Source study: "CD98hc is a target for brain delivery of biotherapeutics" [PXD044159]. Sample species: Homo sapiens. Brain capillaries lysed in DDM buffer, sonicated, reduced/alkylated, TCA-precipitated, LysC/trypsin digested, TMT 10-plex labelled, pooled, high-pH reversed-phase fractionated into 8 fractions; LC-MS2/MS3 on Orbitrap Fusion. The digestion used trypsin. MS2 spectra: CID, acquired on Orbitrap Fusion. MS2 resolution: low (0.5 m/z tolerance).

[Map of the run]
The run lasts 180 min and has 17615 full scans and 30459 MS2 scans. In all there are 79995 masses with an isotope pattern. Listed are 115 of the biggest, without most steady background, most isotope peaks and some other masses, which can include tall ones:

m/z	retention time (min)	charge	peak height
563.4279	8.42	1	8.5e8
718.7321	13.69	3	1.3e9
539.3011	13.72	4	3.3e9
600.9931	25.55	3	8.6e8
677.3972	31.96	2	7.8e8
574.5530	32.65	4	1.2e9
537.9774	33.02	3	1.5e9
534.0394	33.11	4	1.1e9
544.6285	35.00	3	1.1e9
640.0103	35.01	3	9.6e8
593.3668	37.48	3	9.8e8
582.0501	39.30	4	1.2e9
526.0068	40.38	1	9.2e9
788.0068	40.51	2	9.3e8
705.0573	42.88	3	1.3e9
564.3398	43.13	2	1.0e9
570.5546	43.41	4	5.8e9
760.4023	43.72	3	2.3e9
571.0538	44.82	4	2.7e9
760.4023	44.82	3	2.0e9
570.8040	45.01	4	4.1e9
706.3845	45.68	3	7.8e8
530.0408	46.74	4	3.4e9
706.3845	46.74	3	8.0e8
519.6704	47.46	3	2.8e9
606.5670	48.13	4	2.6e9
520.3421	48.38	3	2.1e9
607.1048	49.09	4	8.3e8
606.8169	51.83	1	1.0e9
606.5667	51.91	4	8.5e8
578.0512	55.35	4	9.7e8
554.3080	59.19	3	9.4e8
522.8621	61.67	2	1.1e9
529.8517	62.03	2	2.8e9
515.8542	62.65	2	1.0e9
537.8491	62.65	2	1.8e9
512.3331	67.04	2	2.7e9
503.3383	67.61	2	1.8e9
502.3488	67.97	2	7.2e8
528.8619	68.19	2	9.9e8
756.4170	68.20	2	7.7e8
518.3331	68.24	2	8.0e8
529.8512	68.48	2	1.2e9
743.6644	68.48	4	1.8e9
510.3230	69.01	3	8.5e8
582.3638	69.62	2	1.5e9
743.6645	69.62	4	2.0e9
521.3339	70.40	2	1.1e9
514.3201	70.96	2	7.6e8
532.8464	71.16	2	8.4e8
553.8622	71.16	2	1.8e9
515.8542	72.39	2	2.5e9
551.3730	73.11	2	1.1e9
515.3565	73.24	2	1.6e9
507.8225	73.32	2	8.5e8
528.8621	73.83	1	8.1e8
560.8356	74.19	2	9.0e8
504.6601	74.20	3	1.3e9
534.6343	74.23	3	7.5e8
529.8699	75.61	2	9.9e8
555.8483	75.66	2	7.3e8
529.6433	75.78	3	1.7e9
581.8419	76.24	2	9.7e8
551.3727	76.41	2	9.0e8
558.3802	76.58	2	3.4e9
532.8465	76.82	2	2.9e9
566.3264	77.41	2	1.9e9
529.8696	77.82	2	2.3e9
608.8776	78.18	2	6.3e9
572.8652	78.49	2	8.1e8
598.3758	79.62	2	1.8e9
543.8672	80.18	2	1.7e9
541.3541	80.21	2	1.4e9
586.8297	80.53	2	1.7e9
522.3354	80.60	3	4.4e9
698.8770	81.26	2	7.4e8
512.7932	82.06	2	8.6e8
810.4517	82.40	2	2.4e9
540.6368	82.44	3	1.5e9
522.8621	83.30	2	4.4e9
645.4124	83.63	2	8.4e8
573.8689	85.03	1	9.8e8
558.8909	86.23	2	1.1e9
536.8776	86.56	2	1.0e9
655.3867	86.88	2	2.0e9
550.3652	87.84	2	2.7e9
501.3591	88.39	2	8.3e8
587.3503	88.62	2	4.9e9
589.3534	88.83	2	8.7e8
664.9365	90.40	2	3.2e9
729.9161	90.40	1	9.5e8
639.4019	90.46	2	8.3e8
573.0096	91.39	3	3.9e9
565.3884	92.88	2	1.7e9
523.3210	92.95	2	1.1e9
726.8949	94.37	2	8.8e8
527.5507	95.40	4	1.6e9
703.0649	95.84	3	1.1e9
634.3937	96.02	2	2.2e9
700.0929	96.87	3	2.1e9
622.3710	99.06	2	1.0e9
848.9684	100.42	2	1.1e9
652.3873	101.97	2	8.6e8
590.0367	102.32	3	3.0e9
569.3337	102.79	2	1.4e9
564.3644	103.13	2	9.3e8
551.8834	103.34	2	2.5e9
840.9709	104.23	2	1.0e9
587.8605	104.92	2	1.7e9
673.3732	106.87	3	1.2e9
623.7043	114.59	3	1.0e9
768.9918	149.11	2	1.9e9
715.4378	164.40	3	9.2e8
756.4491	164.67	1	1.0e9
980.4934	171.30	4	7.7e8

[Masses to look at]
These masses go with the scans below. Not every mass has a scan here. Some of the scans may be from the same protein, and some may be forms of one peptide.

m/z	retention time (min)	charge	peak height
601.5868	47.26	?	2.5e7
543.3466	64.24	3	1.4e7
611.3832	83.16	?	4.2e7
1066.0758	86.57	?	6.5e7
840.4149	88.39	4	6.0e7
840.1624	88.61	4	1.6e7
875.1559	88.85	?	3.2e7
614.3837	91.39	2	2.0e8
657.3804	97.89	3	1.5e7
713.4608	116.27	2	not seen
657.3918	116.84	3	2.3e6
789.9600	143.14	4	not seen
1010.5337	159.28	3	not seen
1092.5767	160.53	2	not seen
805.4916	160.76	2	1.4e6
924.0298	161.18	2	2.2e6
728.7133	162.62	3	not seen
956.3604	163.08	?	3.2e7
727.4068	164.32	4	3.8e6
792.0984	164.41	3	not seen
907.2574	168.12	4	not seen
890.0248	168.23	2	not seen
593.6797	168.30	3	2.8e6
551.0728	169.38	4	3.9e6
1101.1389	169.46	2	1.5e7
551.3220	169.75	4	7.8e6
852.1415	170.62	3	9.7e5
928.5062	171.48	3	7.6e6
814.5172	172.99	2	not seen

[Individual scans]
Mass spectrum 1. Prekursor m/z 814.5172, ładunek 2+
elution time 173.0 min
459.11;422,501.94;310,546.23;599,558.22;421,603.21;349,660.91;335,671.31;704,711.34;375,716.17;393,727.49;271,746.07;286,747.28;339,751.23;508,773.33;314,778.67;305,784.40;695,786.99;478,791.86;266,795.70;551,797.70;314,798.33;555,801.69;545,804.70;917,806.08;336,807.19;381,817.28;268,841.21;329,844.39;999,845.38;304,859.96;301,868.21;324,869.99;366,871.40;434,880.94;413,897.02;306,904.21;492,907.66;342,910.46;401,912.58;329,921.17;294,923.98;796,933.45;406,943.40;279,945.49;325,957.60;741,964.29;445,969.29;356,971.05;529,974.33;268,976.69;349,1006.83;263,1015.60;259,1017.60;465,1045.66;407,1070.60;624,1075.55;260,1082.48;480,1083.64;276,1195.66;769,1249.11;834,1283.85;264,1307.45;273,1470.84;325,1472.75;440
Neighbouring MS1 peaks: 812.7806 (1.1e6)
Candidate: [TMT6plex]-DNVLLANLLGK[TMT6plex]
Match probability: 90%
From: Hemicentin-1 (HMCN1, Q96RW7)
Identified fragments:
- 844.39: y6
- 1195.66: b9
- 957.60: y7
- 671.31: b4
- 784.40: b5
- 1070.60: y8
- 546.23: y3
- 1082.48: b8
- 459.11: b2
- 558.22: b3
- 773.33: y5
- 845.38: y6 iso1
- 1083.64: b8 iso1
- 1283.85: y10

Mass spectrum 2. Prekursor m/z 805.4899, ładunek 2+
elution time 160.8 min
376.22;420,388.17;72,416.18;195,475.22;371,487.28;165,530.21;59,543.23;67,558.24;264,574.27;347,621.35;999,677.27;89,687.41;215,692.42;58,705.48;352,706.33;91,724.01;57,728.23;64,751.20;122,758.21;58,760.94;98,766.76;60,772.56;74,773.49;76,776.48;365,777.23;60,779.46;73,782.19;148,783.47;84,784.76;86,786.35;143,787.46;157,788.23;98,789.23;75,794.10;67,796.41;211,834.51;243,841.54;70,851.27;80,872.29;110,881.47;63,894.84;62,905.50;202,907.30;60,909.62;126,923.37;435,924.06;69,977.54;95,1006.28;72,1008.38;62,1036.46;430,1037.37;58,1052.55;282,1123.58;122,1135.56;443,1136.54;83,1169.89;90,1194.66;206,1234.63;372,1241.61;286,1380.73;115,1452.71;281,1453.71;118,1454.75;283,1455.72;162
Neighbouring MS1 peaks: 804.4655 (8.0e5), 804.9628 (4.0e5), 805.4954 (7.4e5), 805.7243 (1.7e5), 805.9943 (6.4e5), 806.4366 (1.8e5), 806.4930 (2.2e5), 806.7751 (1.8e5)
Candidate: [TMT6plex]-GEAAFAFIVVK[TMT6plex]
Match probability: 99%
From: Acetyl-coenzyme A synthetase 2-like, mitochondrial (ACSS1, Q9NUB1)
Identified fragments:
- 1135.56: b9
- 923.37: b7
- 1036.46: b8
- 376.22: y1
- 1234.63: b10
- 475.22: y2
- 776.48: b6
- 705.48: b5
- 574.27: y3
- 1052.55: y7
- 558.24: b4
- 834.51: y5
- 687.41: y4
- 796.41: parent-H2O^2
- 1194.66: y9
- 905.50: y6
- 416.18: b2
- 487.28: b3
- 1123.58: y8
- 706.33: b5 iso1
- 677.27: a5
- 1136.54: b9 iso1
- 388.17: a2
- 530.21: a4
- 758.21: b6-H2O
- 1037.37: b8 iso1

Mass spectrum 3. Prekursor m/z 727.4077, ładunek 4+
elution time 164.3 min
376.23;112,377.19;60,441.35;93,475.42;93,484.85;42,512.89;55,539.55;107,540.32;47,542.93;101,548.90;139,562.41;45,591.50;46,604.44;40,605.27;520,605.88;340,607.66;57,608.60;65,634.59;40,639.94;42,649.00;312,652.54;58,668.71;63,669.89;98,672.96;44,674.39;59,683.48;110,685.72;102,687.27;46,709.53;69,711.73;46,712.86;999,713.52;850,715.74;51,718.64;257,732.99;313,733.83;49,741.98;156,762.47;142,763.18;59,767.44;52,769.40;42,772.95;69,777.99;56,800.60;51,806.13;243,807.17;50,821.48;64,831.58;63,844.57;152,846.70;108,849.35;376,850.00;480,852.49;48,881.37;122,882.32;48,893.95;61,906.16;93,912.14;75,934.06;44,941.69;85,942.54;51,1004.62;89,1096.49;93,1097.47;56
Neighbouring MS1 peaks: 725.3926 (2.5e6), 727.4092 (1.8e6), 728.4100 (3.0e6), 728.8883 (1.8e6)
Candidate: [TMT6plex]-M[Oxidation]LDLYSQISSVPIGYSHPALLK[TMT6plex]
Match probability: 99%
From: 4-aminobutyrate aminotransferase, mitochondrial (ABAT, P80404)
Identified fragments:
- 712.86: y11^2
- 605.27: b3
- 849.35: y14^2
- 732.99: b11-H2O^2
- 649.00: b9^2
- 806.13: y13^2
- 741.98: b11^2
- 762.47: y12^2
- 548.90: b7^2
- 881.37: b5
- 376.23: y1
- 441.35: b5^2
- 1096.49: b7
- 906.16: y15^2
- 1004.62: y17-H2O^2
- 1097.47: b7 iso1
- 882.32: b5 iso1

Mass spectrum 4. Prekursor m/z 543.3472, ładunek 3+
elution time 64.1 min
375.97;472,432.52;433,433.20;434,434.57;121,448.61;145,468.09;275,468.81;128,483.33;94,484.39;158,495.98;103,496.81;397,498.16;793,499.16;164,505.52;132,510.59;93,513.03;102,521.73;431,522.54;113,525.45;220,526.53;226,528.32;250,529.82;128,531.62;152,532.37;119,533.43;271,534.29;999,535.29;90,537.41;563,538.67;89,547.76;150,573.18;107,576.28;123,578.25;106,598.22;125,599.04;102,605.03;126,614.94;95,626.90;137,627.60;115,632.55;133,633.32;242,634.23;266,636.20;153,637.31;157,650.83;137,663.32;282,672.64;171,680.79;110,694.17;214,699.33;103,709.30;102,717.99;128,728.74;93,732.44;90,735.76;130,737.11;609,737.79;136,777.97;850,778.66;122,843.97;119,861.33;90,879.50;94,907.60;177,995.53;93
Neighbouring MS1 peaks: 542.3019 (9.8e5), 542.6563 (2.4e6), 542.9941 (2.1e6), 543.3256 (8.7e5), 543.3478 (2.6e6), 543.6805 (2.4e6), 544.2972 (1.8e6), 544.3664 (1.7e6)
Candidate: [TMT6plex]-NRPLSVVVTGK[TMT6plex]
Match probability: 98%
From: Actin filament-associated protein 1-like 2 (AFAP1L2, Q8N4X5)
Identified fragments:
- 534.29: y3
- 498.16: b7^2
- 537.41: parent-H2O^3
- 375.97: y1
- 433.20: y2
- 633.32: y4
- 547.76: b8^2
- 448.61: b6^2
- 626.90: b10^2
- 598.22: b9^2
- 995.53: b7
- 732.44: y5
- 535.29: y3 iso1

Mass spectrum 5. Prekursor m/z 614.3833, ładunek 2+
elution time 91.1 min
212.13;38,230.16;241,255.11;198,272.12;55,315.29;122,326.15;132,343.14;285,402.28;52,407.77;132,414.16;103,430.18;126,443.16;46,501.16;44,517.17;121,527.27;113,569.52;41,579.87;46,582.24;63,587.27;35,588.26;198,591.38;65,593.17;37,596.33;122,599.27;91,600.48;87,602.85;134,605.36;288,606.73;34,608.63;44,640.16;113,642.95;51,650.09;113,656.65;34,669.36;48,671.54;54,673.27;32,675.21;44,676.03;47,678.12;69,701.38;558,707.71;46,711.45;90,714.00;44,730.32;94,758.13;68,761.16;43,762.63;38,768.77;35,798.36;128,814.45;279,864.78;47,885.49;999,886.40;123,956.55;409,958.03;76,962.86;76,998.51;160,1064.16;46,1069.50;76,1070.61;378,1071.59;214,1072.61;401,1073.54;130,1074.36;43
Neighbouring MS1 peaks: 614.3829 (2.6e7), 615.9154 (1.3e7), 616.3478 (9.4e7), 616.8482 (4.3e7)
Candidate: [TMT6plex]-LSSAIIAAPR
Match probability: 99%
From: Neurocan core protein (NCAN, O14594)
Identified fragments:
- 885.49: y9 or b7
- 701.38: b5
- 956.55: b8
- 605.36: parent-H2O^2
- 343.14: y3 or b1
- 814.45: b6
- 255.11: y2-NH3
- 588.26: b4
- 326.15: y3-NH3
- 798.36: y8
- 430.18: b2
- 315.29: a1
- 517.17: b3
- 527.27: y5
- 414.16: y4
- 711.45: y7
- 272.12: y2
- 402.28: a2
- 443.16: y9^2

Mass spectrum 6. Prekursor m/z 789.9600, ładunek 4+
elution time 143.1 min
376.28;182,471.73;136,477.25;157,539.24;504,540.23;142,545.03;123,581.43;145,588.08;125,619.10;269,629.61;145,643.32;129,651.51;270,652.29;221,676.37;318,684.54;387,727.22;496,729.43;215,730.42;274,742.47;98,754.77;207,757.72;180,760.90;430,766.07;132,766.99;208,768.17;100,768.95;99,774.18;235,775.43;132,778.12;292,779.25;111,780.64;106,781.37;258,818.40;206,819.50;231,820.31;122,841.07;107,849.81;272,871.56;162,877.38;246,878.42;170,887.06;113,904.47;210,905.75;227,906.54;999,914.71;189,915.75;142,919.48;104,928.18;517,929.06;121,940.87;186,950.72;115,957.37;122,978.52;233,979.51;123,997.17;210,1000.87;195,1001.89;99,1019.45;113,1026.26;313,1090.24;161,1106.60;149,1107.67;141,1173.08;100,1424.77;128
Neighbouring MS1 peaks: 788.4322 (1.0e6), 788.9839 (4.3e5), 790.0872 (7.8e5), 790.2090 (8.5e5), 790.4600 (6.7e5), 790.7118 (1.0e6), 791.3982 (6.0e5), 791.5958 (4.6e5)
Candidate: [TMT6plex]-K[TMT6plex]LLEGEENRITIPVQTFSNLQIR
Match probability: 99%
From: Glial fibrillary acidic protein (GFAP, P14136)
Identified fragments:
- 928.18: b12^2
- 727.22: b15^3
- 760.90: b16^3
- 684.54: b14^3
- 1026.26: b14^2
- 730.42: y6
- 877.38: y7
- 978.52: y8
- 914.71: b20^3 or a4
- 878.42: y7 iso1
- 871.56: b11^2
- 1090.24: b15^2
- 1106.60: y9
- 629.61: b7^2
- 471.73: b4^2
- 643.32: y5
- 979.51: y8 iso1
- 950.72: y16^2
- 1173.08: y20^2

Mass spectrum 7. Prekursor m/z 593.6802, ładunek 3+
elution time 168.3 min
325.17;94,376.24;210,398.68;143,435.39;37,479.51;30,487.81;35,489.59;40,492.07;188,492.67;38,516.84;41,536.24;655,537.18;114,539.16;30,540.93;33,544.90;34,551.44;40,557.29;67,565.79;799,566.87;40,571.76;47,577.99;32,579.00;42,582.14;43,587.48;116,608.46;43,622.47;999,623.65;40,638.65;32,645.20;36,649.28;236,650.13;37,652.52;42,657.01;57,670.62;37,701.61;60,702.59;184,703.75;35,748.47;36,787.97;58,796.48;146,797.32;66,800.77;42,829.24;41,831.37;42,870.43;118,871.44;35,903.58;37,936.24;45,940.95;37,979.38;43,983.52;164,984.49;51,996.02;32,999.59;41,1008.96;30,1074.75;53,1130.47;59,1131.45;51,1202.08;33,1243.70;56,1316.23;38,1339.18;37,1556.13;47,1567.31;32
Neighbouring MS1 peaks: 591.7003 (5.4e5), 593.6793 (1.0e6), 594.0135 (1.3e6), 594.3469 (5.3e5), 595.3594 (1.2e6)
Candidate: [TMT6plex]-ALGNLGDIFIC[Carbamidomethyl]K[TMT6plex]
Match probability: 99%
From: Tetratricopeptide repeat protein 28 (TTC28, Q96AY4)
Identified fragments:
- 622.47: b10^2
- 565.79: b9^2
- 536.24: y2
- 649.28: y3
- 376.24: y1
- 492.07: b8^2
- 702.59: b11^2
- 983.52: b8
- 796.48: y4
- 398.68: y4^2
- 870.43: b7
- 537.18: y2 iso1
- 325.17: y3^2
- 797.32: y4 iso1
- 1130.47: b9
- 1243.70: b10
- 984.49: b8 iso1
- 1131.45: b9 iso1
- 650.13: y3 iso1
- 871.44: b7 iso1

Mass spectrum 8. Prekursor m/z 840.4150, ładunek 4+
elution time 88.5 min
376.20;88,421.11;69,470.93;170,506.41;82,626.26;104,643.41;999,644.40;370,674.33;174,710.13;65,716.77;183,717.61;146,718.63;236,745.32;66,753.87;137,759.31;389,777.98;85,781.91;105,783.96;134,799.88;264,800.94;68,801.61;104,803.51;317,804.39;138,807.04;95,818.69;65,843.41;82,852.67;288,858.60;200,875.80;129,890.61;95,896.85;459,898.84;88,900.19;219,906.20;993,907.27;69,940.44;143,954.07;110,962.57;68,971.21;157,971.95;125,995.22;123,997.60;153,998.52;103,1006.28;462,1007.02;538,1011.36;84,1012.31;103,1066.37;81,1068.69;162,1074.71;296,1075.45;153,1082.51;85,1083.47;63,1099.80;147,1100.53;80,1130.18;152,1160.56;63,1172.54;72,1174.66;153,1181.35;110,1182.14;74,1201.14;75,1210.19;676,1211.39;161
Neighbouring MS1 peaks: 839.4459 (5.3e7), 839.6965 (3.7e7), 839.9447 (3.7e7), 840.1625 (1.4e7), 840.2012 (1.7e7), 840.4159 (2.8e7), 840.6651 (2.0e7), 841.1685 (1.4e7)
Candidate: [TMT6plex]-GPNGASAGVAAQHSQC[Carbamidomethyl]FAAWYGHC[Carbamidomethyl]PGLK[TMT6plex] as its M+1 isotope
Match probability: 35%
Runners-up: [TMT6plex]-GPNGASAGVAAQ[Deamidated]HSQC[Carbamidomethyl]FAAWYGHC[Carbamidomethyl]PGLK[TMT6plex] [30%]; [TMT6plex]-GPN[Deamidated]GASAGVAAQHSQC[Carbamidomethyl]FAAWYGHC[Carbamidomethyl]PGLK[TMT6plex] [5%]; [TMT6plex]-GPNGASAGVAAQHSQ[Deamidated]C[Carbamidomethyl]FAAWYGHC[Carbamidomethyl]PGLK[TMT6plex] [5%]
From: Pyruvate dehydrogenase E1 component subunit beta, mitochondrial (PDHB, P11177), if the peptide is right
Identified fragments for the leading candidate:
- 643.41: y4
- 906.20: b24^3
- 1006.28: y15^2
- 644.40: y4 iso1
- 803.51: y5
- 1074.71: y16^2
- 674.33: b13^2 or y9^2
- 470.93: y6^2 or b9^2
- 971.21: b18^2
- 997.60: y7
- 1099.80: b20^2
- 940.44: y6 or b9
- 804.39: y5 iso1
- 1181.35: b21^2
- 781.91: b15^2
- 626.26: b5
- 998.52: y7 iso1
- 376.20: y1
- 1082.51: b11
- 1011.36: b10
- 818.69: y12^2
- 1160.56: y8
- 1083.47: b11 iso1

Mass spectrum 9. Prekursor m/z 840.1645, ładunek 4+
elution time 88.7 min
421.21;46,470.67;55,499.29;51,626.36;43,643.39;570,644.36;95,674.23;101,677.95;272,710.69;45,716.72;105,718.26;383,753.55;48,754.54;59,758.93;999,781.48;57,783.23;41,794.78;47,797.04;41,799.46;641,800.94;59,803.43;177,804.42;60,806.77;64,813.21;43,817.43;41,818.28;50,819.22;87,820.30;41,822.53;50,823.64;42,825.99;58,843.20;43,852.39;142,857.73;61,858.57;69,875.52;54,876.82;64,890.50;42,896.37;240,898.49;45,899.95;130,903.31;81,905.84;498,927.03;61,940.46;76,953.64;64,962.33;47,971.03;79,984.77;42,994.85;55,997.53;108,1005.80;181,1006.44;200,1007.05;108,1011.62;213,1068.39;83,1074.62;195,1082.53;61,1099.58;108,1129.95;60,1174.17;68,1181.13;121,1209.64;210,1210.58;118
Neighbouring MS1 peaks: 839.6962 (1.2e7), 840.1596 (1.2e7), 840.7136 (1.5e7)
Candidate: [TMT6plex]-GPNGASAGVAAQHSQC[Carbamidomethyl]FAAWYGHC[Carbamidomethyl]PGLK[TMT6plex]
Match probability: 99%
From: Pyruvate dehydrogenase E1 component subunit beta, mitochondrial (PDHB, P11177)
Identified fragments:
- 643.39: y4
- 905.84: b24^3
- 718.26: b14^2
- 1011.62: b10
- 1209.64: b22^2 or y19^2
- 1006.44: b19^2 or y15^2
- 1074.62: y16^2
- 803.43: y5
- 1181.13: b21^2
- 1099.58: b20^2
- 997.53: y7
- 716.72: y16^3
- 674.23: b13^2 or y9^2
- 644.36: y4 iso1
- 971.03: b18^2
- 1174.17: y18^2
- 1082.53: b11
- 804.42: y5 iso1
- 499.29: y7^2
- 898.49: y13^2

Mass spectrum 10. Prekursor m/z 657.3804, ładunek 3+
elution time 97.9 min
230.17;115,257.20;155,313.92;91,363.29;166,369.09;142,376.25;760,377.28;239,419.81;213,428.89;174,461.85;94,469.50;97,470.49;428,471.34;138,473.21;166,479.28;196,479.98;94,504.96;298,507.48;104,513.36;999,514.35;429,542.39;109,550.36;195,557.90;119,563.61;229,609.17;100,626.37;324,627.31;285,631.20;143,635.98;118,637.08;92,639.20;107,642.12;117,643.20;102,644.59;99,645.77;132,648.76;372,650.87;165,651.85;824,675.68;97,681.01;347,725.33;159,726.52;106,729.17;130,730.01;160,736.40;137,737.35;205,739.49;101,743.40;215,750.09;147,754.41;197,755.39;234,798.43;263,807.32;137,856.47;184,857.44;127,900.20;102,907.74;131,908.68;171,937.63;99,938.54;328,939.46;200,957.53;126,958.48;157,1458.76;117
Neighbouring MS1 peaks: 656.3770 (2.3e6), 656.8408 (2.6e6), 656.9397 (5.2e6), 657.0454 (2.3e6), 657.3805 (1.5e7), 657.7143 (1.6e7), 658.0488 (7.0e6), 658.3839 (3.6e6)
Candidate: [TMT6plex]-GAIANSLTC[Carbamidomethyl]VQLHK[TMT6plex]
Match probability: 99%
From: Disco-interacting protein 2 homolog C (DIP2C, Q9Y2E4)
Identified fragments:
- 513.36: y2
- 376.25: y1
- 514.35: y2 iso1
- 470.49: b8-H2O^2
- 626.37: y3
- 377.28: y1 iso1
- 743.40: b6
- 419.81: b7-H2O^2
- 754.41: y4
- 479.28: b8^2
- 550.36: b9-H2O^2
- 856.47: b7
- 428.89: b7^2
- 725.33: b6-H2O
- 257.20: y2^2
- 736.40: y4-H2O
- 857.44: b7 iso1
- 957.53: b8
- 557.90: y7^2
- 542.39: b4
- 507.48: y6^2
- 313.92: y3^2

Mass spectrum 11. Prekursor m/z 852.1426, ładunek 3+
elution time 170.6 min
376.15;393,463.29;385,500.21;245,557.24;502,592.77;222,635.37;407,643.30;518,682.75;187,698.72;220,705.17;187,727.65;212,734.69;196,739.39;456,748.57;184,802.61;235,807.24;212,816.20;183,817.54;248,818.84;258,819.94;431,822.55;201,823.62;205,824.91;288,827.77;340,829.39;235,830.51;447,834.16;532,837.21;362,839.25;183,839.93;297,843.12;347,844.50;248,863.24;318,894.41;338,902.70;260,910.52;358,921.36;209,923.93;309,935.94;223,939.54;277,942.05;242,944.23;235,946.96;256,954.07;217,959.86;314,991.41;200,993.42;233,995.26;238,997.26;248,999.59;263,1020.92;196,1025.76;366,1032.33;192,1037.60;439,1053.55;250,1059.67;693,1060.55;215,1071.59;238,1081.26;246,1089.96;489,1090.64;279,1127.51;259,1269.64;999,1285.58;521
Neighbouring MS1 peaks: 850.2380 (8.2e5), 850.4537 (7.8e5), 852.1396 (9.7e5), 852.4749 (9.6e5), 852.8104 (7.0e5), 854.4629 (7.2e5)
Candidate: [TMT6plex]-VDIPC[Carbamidomethyl]NAQGTPLPVITWSK[TMT6plex]
Match probability: 90%
From: Hemicentin-1 (HMCN1, Q96RW7)
Identified fragments:
- 1269.64: y9
- 1059.67: y7
- 1285.58: b10
- 643.30: b10^2
- 557.24: b3
- 1089.96: b18^2
- 739.39: b12-H2O^2
- 1037.60: b17-H2O^2
- 635.37: y9^2
- 376.15: y1
- 463.29: y2
- 999.59: y16^2
- 1127.51: b8
- 942.05: y15-H2O^2
- 592.77: b9^2
- 1060.55: y7 iso1
- 682.75: b11-H2O^2
- 748.57: b12^2

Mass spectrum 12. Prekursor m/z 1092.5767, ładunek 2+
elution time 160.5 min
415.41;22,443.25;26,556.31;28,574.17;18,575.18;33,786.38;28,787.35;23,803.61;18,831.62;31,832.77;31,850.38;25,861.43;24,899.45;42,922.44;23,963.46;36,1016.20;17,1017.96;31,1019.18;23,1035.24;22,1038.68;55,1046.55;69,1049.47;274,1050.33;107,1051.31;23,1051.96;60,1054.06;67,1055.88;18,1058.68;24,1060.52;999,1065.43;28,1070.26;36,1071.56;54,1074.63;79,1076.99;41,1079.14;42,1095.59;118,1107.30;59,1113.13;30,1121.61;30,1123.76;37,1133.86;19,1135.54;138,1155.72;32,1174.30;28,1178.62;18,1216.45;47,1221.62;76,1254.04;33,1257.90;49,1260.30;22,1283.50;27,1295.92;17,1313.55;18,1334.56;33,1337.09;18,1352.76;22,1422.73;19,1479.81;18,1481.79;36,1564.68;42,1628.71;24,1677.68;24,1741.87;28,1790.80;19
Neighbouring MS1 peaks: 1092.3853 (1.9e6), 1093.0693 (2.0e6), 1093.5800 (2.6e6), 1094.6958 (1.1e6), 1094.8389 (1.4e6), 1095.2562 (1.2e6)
Candidate: [TMT6plex]-NVIM[Oxidation]FLGDGMGVSTVTAAR
Match probability: 90%
From: Alkaline phosphatase, tissue-nonspecific isozyme (ALPL, P05186)
Identified fragments:
- 1049.47: y11
- 1135.54: b8
- 1050.33: y11 iso1
- 1221.62: y13
- 1481.79: y15
- 963.46: b6
- 1334.56: y14
- 786.38: y8-H2O
- 1741.87: y17
- 556.31: b3
- 443.25: b2
- 850.38: b5
- 861.43: y9
- 1628.71: y16
- 415.41: a2
- 1479.81: b12

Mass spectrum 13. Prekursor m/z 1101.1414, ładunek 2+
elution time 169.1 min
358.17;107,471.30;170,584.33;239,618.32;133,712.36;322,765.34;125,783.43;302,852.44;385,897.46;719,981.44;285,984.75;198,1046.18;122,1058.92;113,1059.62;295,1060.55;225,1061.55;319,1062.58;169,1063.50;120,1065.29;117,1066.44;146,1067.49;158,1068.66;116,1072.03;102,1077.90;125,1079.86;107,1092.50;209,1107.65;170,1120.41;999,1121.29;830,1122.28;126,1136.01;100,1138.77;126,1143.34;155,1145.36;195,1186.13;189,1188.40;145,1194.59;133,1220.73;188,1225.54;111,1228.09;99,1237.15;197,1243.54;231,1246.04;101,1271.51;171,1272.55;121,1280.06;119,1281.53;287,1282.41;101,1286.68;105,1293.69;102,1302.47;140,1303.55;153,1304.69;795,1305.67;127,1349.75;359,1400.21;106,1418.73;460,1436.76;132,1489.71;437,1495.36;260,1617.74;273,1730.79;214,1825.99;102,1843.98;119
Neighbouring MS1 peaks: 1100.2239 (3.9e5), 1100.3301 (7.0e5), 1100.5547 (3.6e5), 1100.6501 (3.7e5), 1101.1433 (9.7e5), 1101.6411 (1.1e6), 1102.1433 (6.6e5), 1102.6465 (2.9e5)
Candidate: [TMT6plex]-QLLQANPILESFGNAK[TMT6plex]
Match probability: 99%
From: Myosin-10 (MYH10, P35580)
Identified fragments:
- 1304.69: y10
- 897.46: b6
- 1418.73: y11
- 1489.71: y12
- 852.44: y6
- 1349.75: b10
- 712.36: b4
- 783.43: b5
- 981.44: y7
- 1617.74: y13
- 584.33: b3
- 1730.79: y14
- 1220.73: b9
- 1107.65: b8
- 471.30: b2
- 618.32: y4
- 1436.76: b11
- 1305.67: y10 iso1
- 765.34: y5
- 1843.98: y15
- 358.17: b1
- 1286.68: y10-H2O
- 1825.99: b15 or y15-H2O

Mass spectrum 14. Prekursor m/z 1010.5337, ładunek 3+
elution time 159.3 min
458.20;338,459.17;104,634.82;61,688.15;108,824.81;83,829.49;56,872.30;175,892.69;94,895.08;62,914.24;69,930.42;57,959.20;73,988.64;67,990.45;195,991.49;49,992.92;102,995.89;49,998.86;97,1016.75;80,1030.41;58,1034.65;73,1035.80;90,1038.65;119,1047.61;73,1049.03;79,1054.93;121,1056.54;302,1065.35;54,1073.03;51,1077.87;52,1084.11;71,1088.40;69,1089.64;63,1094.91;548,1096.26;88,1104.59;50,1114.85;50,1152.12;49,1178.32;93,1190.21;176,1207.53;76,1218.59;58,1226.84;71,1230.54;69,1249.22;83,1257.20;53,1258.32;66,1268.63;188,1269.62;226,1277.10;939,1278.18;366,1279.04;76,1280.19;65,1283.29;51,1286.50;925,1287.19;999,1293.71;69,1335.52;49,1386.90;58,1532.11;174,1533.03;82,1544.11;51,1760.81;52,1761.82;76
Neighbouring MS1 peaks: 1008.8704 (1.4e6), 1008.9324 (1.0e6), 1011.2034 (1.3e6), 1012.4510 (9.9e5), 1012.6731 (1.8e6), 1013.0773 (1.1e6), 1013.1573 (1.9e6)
Candidate: [TMT6plex]-SVVNSITGSSN[Deamidated]VGDTLPTGQLSNIPWR
Match probability: 45%
Runners-up: [TMT6plex]-SVVNSITGSSNVGDTLPTGQLSNIPWR as its M+1 isotope [5%]
From: AP-3 complex subunit mu-1 (AP3M1, Q9Y2T2), if the peptide is right
Identified fragments for the leading candidate:
- 1286.50: b24^2
- 458.20: y3
- 1056.54: b9-H2O
- 1268.63: y11
- 459.17: y3 iso1
- 824.81: b15^2
- 1249.22: y24-H2O^2
- 1761.82: b16
- 1258.32: y24^2
- 634.82: y11^2
- 930.42: b7
- 829.49: b6
- 1073.03: b20^2

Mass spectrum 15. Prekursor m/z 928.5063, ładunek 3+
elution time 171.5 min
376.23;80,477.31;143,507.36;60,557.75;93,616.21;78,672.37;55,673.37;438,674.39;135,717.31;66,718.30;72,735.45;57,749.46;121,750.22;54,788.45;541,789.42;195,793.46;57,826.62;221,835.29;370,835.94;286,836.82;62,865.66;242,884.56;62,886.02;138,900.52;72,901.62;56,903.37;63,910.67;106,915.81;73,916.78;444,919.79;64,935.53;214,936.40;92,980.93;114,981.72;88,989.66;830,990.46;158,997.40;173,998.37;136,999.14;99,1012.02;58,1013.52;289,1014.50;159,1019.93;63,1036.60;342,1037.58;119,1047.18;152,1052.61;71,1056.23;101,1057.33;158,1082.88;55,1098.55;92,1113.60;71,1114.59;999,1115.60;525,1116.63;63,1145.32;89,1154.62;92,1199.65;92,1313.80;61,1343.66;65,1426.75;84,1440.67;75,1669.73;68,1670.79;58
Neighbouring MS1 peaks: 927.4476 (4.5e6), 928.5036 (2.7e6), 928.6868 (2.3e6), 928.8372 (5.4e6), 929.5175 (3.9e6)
Candidate: [TMT6plex]-VVLNMNLTPTQGSYTFDPVTK[TMT6plex]
Match probability: 99%
From: AP-3 complex subunit mu-1 (AP3M1, Q9Y2T2)
Identified fragments:
- 1114.59: b8
- 989.66: b16-H2O^2
- 788.45: y5
- 1115.60: b8 iso1
- 673.37: y4
- 835.29: y13^2
- 1036.60: y7
- 1013.52: b7
- 865.66: b14-H2O^2
- 826.62: y13-H2O^2
- 935.53: y6
- 789.42: y5 iso1
- 1014.50: b7 iso1
- 1047.18: b17-H2O^2
- 477.31: y2
- 886.02: y14^2
- 674.39: y4 iso1
- 749.46: b12^2
- 1037.58: y7 iso1
- 1056.23: b17^2 or y17-H2O^2
- 936.40: y6 iso1
- 1199.65: y8
- 1145.32: b19-H2O^2
- 376.23: y1
- 1440.67: b11
- 900.52: b6
- 1669.73: y13
- 1343.66: y10
- 507.36: b7^2
- 1670.79: y13 iso1
- 672.37: y10^2

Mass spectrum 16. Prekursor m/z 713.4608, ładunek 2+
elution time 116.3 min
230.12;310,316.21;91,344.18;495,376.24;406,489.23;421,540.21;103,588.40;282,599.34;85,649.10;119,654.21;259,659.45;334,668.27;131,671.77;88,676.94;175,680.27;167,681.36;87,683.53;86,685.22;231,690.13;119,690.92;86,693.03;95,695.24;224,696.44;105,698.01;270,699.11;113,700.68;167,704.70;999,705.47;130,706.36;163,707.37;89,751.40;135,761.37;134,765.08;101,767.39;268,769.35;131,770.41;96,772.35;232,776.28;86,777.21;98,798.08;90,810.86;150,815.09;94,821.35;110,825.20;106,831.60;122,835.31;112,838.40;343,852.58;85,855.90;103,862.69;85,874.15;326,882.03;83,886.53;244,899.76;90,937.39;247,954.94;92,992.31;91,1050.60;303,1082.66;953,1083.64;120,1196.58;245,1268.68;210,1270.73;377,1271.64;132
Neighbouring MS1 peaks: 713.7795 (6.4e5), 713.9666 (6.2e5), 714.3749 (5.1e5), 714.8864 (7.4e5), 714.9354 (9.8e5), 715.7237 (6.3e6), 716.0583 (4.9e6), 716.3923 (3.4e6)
Candidate: [TMT6plex]-NPVNLAVLK[TMT6plex]
Match probability: 99%
From: Glutamate receptor 1 (GRIA1, P42261)
Identified fragments:
- 704.70: parent-H2O^2
- 1082.66: y8
- 344.18: b1
- 489.23: y2
- 376.24: y1
- 838.40: b6
- 659.45: y4
- 1050.60: b8
- 588.40: y3
- 767.39: b5
- 654.21: b4
- 937.39: b7
- 886.53: y6
- 772.35: y5
- 1083.64: y8 iso1
- 821.35: b6-NH3
- 540.21: b3
- 316.21: a1

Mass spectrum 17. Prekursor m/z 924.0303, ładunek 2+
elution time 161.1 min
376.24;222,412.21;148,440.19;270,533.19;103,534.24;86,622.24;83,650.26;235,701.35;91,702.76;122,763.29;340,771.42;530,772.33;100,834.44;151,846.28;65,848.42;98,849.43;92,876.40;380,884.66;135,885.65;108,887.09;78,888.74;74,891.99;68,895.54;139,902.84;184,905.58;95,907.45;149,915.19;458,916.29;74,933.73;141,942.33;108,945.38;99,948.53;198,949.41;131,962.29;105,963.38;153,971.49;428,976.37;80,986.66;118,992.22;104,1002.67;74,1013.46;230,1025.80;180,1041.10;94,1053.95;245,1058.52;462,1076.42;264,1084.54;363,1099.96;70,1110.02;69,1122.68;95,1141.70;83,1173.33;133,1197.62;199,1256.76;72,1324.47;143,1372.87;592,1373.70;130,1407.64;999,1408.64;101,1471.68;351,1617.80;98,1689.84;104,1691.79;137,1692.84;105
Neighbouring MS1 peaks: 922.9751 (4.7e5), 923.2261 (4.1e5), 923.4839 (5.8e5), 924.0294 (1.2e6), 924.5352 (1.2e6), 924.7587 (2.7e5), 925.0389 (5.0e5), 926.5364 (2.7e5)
Candidate: [TMT6plex]-C[Carbamidomethyl]MELISLPLANK[TMT6plex]
Match probability: 99%
From: Rabenosyn-5 (RBSN, Q9H1K0)
Identified fragments:
- 771.42: y5
- 1058.52: b7-H2O
- 915.19: parent-H2O^2
- 971.49: y7
- 876.40: b5
- 1084.54: y8
- 1471.68: b11
- 763.29: b4
- 1076.42: b7
- 650.26: b3
- 376.24: y1
- 1197.62: y9
- 963.38: b6
- 772.33: y5 iso1
- 945.38: b6-H2O
- 848.42: a5
- 622.24: a3

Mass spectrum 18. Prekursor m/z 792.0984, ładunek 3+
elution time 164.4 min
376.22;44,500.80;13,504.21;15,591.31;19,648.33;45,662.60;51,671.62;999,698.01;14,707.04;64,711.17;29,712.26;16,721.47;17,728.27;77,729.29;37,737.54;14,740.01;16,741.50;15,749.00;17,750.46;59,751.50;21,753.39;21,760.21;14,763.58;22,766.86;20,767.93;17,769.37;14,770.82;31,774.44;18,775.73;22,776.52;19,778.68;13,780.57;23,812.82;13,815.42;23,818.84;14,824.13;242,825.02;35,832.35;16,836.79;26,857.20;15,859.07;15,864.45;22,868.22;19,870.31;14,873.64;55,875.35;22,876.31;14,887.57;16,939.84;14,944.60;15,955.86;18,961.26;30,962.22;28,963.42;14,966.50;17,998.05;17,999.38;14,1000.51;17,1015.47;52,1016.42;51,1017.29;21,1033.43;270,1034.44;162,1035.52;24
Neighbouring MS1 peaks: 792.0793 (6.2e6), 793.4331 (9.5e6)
Candidate: INC[Carbamidomethyl]VAAVFSAPPFPAAIGSQK[TMT6plex]
Match probability: 99%
From: PH and SEC7 domain-containing protein 3 (PSD3, Q9NYI0)
Identified fragments:
- 671.62: y11^2
- 1033.43: b10
- 824.13: y14^2
- 1034.44: b10 iso1
- 728.27: b7
- 707.04: y12^2
- 750.46: y13^2
- 873.64: y15^2
- 1015.47: b10-H2O
- 648.33: y4
- 376.22: y1
- 729.29: b7 iso1
- 875.35: b8
- 876.31: b8 iso1

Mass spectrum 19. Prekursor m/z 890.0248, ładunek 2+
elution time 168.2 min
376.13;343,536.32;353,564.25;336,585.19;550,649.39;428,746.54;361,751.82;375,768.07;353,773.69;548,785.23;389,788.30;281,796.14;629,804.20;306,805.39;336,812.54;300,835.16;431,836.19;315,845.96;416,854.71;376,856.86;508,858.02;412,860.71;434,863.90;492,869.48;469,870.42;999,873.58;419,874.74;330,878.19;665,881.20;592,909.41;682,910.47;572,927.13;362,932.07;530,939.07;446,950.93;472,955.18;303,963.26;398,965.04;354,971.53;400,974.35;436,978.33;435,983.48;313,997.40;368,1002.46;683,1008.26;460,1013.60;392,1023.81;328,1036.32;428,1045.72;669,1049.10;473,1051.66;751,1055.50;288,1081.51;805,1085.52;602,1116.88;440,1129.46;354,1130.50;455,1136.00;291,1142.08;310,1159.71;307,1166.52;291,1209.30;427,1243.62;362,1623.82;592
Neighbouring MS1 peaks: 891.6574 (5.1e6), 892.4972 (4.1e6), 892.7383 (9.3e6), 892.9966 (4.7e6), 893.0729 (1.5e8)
The same neutral mass as scan 7, at another charge and at about the same time. The peaks in common include that scan's b7, b8, b9, b10, y1, y2 and y3.
Candidate: [TMT6plex]-ALGNLGDIFIC[Carbamidomethyl]K[TMT6plex]
Match probability: 90%
From: Tetratricopeptide repeat protein 28 (TTC28, Q96AY4)
Identified fragments:
- 870.42: b7
- 1081.51: y7
- 909.41: y5
- 881.20: parent-H2O^2
- 585.19: b4
- 1130.50: b9
- 649.39: y3
- 1243.62: b10
- 536.32: y2
- 376.13: y1
- 983.48: b8

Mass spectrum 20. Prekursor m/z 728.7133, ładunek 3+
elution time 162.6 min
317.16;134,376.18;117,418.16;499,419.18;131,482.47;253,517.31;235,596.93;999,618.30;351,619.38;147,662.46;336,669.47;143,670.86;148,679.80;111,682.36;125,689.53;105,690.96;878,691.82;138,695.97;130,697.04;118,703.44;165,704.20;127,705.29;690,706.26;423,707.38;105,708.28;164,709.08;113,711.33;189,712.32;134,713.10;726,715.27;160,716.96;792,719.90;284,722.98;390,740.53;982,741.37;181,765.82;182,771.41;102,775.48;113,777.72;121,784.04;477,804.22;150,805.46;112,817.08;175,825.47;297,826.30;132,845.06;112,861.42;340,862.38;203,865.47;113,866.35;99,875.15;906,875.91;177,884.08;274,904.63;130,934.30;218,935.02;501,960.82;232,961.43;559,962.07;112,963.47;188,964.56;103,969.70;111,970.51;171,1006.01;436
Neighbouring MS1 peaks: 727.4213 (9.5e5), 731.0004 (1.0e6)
Candidate: [TMT6plex]-NVIM[Oxidation]FLGDGMGVSTVTAAR
Match probability: 99%
From: Alkaline phosphatase, tissue-nonspecific isozyme (ALPL, P05186)
Identified fragments:
- 596.93: b9^2
- 740.53: b12^2
- 690.96: b11^2
- 705.29: y7
- 418.16: y4
- 784.04: b13^2
- 1006.01: b18^2
- 722.98: parent-H2O^3
- 618.30: y6
- 861.42: y9
- 662.46: b10^2
- 825.47: b14-H2O^2
- 884.08: b15^2
- 517.31: y5
- 862.38: y9 iso1
- 963.47: b6
- 703.44: b4
- 619.38: y6 iso1
- 317.16: y3
- 419.18: y4 iso1
- 964.56: b6 iso1

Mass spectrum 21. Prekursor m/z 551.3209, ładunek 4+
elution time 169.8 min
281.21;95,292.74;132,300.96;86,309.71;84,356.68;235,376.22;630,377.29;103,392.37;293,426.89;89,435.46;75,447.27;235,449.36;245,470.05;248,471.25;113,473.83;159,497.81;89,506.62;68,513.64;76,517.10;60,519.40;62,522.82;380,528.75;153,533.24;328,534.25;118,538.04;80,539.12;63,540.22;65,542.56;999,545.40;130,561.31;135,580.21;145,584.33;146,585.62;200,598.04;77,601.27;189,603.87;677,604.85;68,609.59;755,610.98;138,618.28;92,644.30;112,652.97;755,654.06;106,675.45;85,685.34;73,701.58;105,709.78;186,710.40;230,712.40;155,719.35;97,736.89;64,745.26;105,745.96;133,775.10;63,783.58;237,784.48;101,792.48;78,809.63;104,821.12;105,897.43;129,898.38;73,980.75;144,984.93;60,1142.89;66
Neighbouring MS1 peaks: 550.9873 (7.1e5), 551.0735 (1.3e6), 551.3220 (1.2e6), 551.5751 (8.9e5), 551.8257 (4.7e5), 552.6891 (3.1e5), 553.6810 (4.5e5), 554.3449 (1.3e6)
Candidate: [TMT6plex]-QLLQANPILESFGNAK[TMT6plex] as its M+1 isotope
Match probability: 85%
From: Myosin-10 (MYH10, P35580)
Identified fragments:
- 652.97: y10^2
- 376.22: y1
- 783.58: b12-H2O^2 or b5
- 447.27: y2
- 601.27: y4-NH3
- 709.78: y11^2 or b11-H2O^2
- 712.40: b4
- 584.33: b3
- 610.98: b9^2
- 561.31: y3
- 545.40: b8-H2O^2
- 897.43: b6
- 745.26: y12^2
- 821.12: b13^2
- 809.63: y13^2
- 377.29: y1 iso1
- 719.35: b11^2
- 281.21: y3^2
- 618.28: y4
- 426.89: y6^2
- 675.45: b10^2
- 309.71: y4^2
- 792.48: b12^2
- 898.38: b6 iso1

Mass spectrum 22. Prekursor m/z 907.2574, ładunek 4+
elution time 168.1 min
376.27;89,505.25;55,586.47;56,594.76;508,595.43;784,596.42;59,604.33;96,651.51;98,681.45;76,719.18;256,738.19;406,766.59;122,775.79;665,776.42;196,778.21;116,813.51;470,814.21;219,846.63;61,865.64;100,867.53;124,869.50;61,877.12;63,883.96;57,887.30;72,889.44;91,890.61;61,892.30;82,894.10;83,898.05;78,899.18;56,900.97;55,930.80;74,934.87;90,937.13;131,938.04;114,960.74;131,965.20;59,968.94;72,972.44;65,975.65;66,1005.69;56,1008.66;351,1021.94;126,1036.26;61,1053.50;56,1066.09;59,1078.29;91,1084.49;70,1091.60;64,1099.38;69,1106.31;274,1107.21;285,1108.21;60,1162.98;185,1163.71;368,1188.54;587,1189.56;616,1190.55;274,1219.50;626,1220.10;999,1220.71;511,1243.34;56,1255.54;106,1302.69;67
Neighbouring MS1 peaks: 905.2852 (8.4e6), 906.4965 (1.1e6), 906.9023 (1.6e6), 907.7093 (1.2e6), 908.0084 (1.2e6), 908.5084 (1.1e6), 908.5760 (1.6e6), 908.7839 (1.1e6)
Candidate: [TMT6plex]-LIQQP[Oxidation]QNASMFVNRPALGILPPENFVEK[TMT6plex] as its M+1 isotope
Match probability: 30%
Runners-up: [TMT6plex]-LIQQPQNASM[Oxidation]FVNRPALGILPPENFVEK[TMT6plex] as its M+1 isotope [25%]; [TMT6plex]-LIQQPQNASM[Oxidation]FVN[Deamidated]RPALGILPPENFVEK[TMT6plex] [10%]; [TMT6plex]-LIQQPQN[Deamidated]ASM[Oxidation]FVNRPALGILPPENFVEK[TMT6plex] [10%]
From: 4-aminobutyrate aminotransferase, mitochondrial (ABAT, P80404), if the peptide is right
Identified fragments for the leading candidate:
- 1219.50: b20^2
- 1188.54: y8
- 594.76: y8^2
- 1106.31: b18^2
- 1162.98: b19^2
- 937.13: b14^2
- 865.64: y5
- 651.51: y9^2
- 604.33: y3
- 376.27: y1
- 1091.60: y7
- 877.12: y14^2
- 586.47: y3-H2O
- 505.25: y2

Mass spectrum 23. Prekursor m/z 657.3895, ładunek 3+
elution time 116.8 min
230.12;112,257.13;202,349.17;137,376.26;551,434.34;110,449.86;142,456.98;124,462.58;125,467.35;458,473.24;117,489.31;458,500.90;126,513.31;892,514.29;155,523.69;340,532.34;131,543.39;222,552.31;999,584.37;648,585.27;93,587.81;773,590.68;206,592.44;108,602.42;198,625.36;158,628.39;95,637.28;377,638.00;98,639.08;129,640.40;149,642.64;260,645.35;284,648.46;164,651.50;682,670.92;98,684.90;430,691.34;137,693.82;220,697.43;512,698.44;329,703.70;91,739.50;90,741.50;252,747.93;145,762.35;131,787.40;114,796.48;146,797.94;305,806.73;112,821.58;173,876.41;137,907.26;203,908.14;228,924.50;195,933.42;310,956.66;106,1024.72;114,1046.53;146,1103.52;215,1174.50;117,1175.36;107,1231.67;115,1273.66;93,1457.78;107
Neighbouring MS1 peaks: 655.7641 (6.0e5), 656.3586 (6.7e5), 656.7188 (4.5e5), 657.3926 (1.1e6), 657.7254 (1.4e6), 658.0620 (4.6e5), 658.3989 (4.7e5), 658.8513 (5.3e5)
Candidate: [TMT6plex]-NLYAANGIGAVLAHK[TMT6plex]
Match probability: 99%
From: RNA polymerase-associated protein CTR9 homolog (CTR9, Q6PD62)
Identified fragments:
- 552.31: b9^2
- 513.31: y2
- 587.81: b10^2
- 651.50: parent-H2O^3
- 584.37: y3
- 376.26: y1
- 697.43: y4
- 467.35: b7^2
- 684.90: b12-H2O^2
- 637.28: b11^2
- 523.69: b8^2
- 933.42: b7
- 797.94: b14^2
- 543.39: b9-H2O^2 or y14^3
- 693.82: b12^2
- 1103.52: b9
- 257.13: y2^2
- 602.42: b3-H2O
- 924.50: y7
- 514.29: y2 iso1
- 640.40: y11^2
- 1046.53: b8
- 796.48: y5
- 349.17: y4^2
- 691.34: b4
- 876.41: b6
- 762.35: b5
- 1174.50: b10
- 434.34: y6^2
- 592.44: a3
- 1175.36: b10 iso1
- 1457.78: b13
- 628.39: b11-H2O^2
- 1273.66: b11
- 585.27: y3 iso1

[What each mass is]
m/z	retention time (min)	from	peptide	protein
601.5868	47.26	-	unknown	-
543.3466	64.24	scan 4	[TMT6plex]-NRPLSVVVTGK[TMT6plex]	AFAP1L2
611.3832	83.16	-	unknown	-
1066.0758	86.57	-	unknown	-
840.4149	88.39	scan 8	[TMT6plex]-GPNGASAGVAAQHSQC[Carbamidomethyl]FAAWYGHC[Carbamidomethyl]PGLK[TMT6plex] as its M+1 isotope (only a guess)	PDHB, if the peptide is right
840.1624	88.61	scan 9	[TMT6plex]-GPNGASAGVAAQHSQC[Carbamidomethyl]FAAWYGHC[Carbamidomethyl]PGLK[TMT6plex]	PDHB
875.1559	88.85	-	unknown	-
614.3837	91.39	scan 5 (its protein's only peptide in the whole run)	[TMT6plex]-LSSAIIAAPR	NCAN (rests on one peptide)
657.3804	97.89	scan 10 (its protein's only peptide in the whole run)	[TMT6plex]-GAIANSLTC[Carbamidomethyl]VQLHK[TMT6plex]	DIP2C (rests on one peptide)
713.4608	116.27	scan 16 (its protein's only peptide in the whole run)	[TMT6plex]-NPVNLAVLK[TMT6plex]	GRIA1 (rests on one peptide)
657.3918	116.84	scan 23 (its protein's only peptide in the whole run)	[TMT6plex]-NLYAANGIGAVLAHK[TMT6plex]	CTR9 (rests on one peptide)
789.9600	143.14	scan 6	[TMT6plex]-K[TMT6plex]LLEGEENRITIPVQTFSNLQIR	GFAP
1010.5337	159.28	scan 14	[TMT6plex]-SVVNSITGSSN[Deamidated]VGDTLPTGQLSNIPWR (only a guess)	AP3M1, if the peptide is right
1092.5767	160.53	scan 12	[TMT6plex]-NVIM[Oxidation]FLGDGMGVSTVTAAR	ALPL
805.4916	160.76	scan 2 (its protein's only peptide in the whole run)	[TMT6plex]-GEAAFAFIVVK[TMT6plex]	ACSS1 (rests on one peptide)
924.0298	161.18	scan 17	[TMT6plex]-C[Carbamidomethyl]MELISLPLANK[TMT6plex]	RBSN
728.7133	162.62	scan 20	[TMT6plex]-NVIM[Oxidation]FLGDGMGVSTVTAAR	ALPL
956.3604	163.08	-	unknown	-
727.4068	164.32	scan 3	[TMT6plex]-M[Oxidation]LDLYSQISSVPIGYSHPALLK[TMT6plex]	ABAT
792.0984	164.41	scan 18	INC[Carbamidomethyl]VAAVFSAPPFPAAIGSQK[TMT6plex]	PSD3
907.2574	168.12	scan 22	[TMT6plex]-LIQQP[Oxidation]QNASMFVNRPALGILPPENFVEK[TMT6plex] as its M+1 isotope (only a guess)	ABAT, if the peptide is right
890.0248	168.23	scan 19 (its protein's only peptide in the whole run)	[TMT6plex]-ALGNLGDIFIC[Carbamidomethyl]K[TMT6plex]	TTC28 (rests on one peptide)
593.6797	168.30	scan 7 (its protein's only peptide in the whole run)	[TMT6plex]-ALGNLGDIFIC[Carbamidomethyl]K[TMT6plex]	TTC28 (rests on one peptide)
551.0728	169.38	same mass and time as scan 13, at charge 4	[TMT6plex]-QLLQANPILESFGNAK[TMT6plex]	MYH10
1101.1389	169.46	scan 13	[TMT6plex]-QLLQANPILESFGNAK[TMT6plex]	MYH10
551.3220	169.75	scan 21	[TMT6plex]-QLLQANPILESFGNAK[TMT6plex] as its M+1 isotope	MYH10
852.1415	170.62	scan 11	[TMT6plex]-VDIPC[Carbamidomethyl]NAQGTPLPVITWSK[TMT6plex]	HMCN1
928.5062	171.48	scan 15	[TMT6plex]-VVLNMNLTPTQGSYTFDPVTK[TMT6plex]	AP3M1
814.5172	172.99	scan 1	[TMT6plex]-DNVLLANLLGK[TMT6plex]	HMCN1

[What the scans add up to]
- Scans 1 and 11: 2 peptides of Hemicentin-1 (HMCN1, Q96RW7). These scans cover residues 1188-1206 and 4205-4215 of its 5635 residues.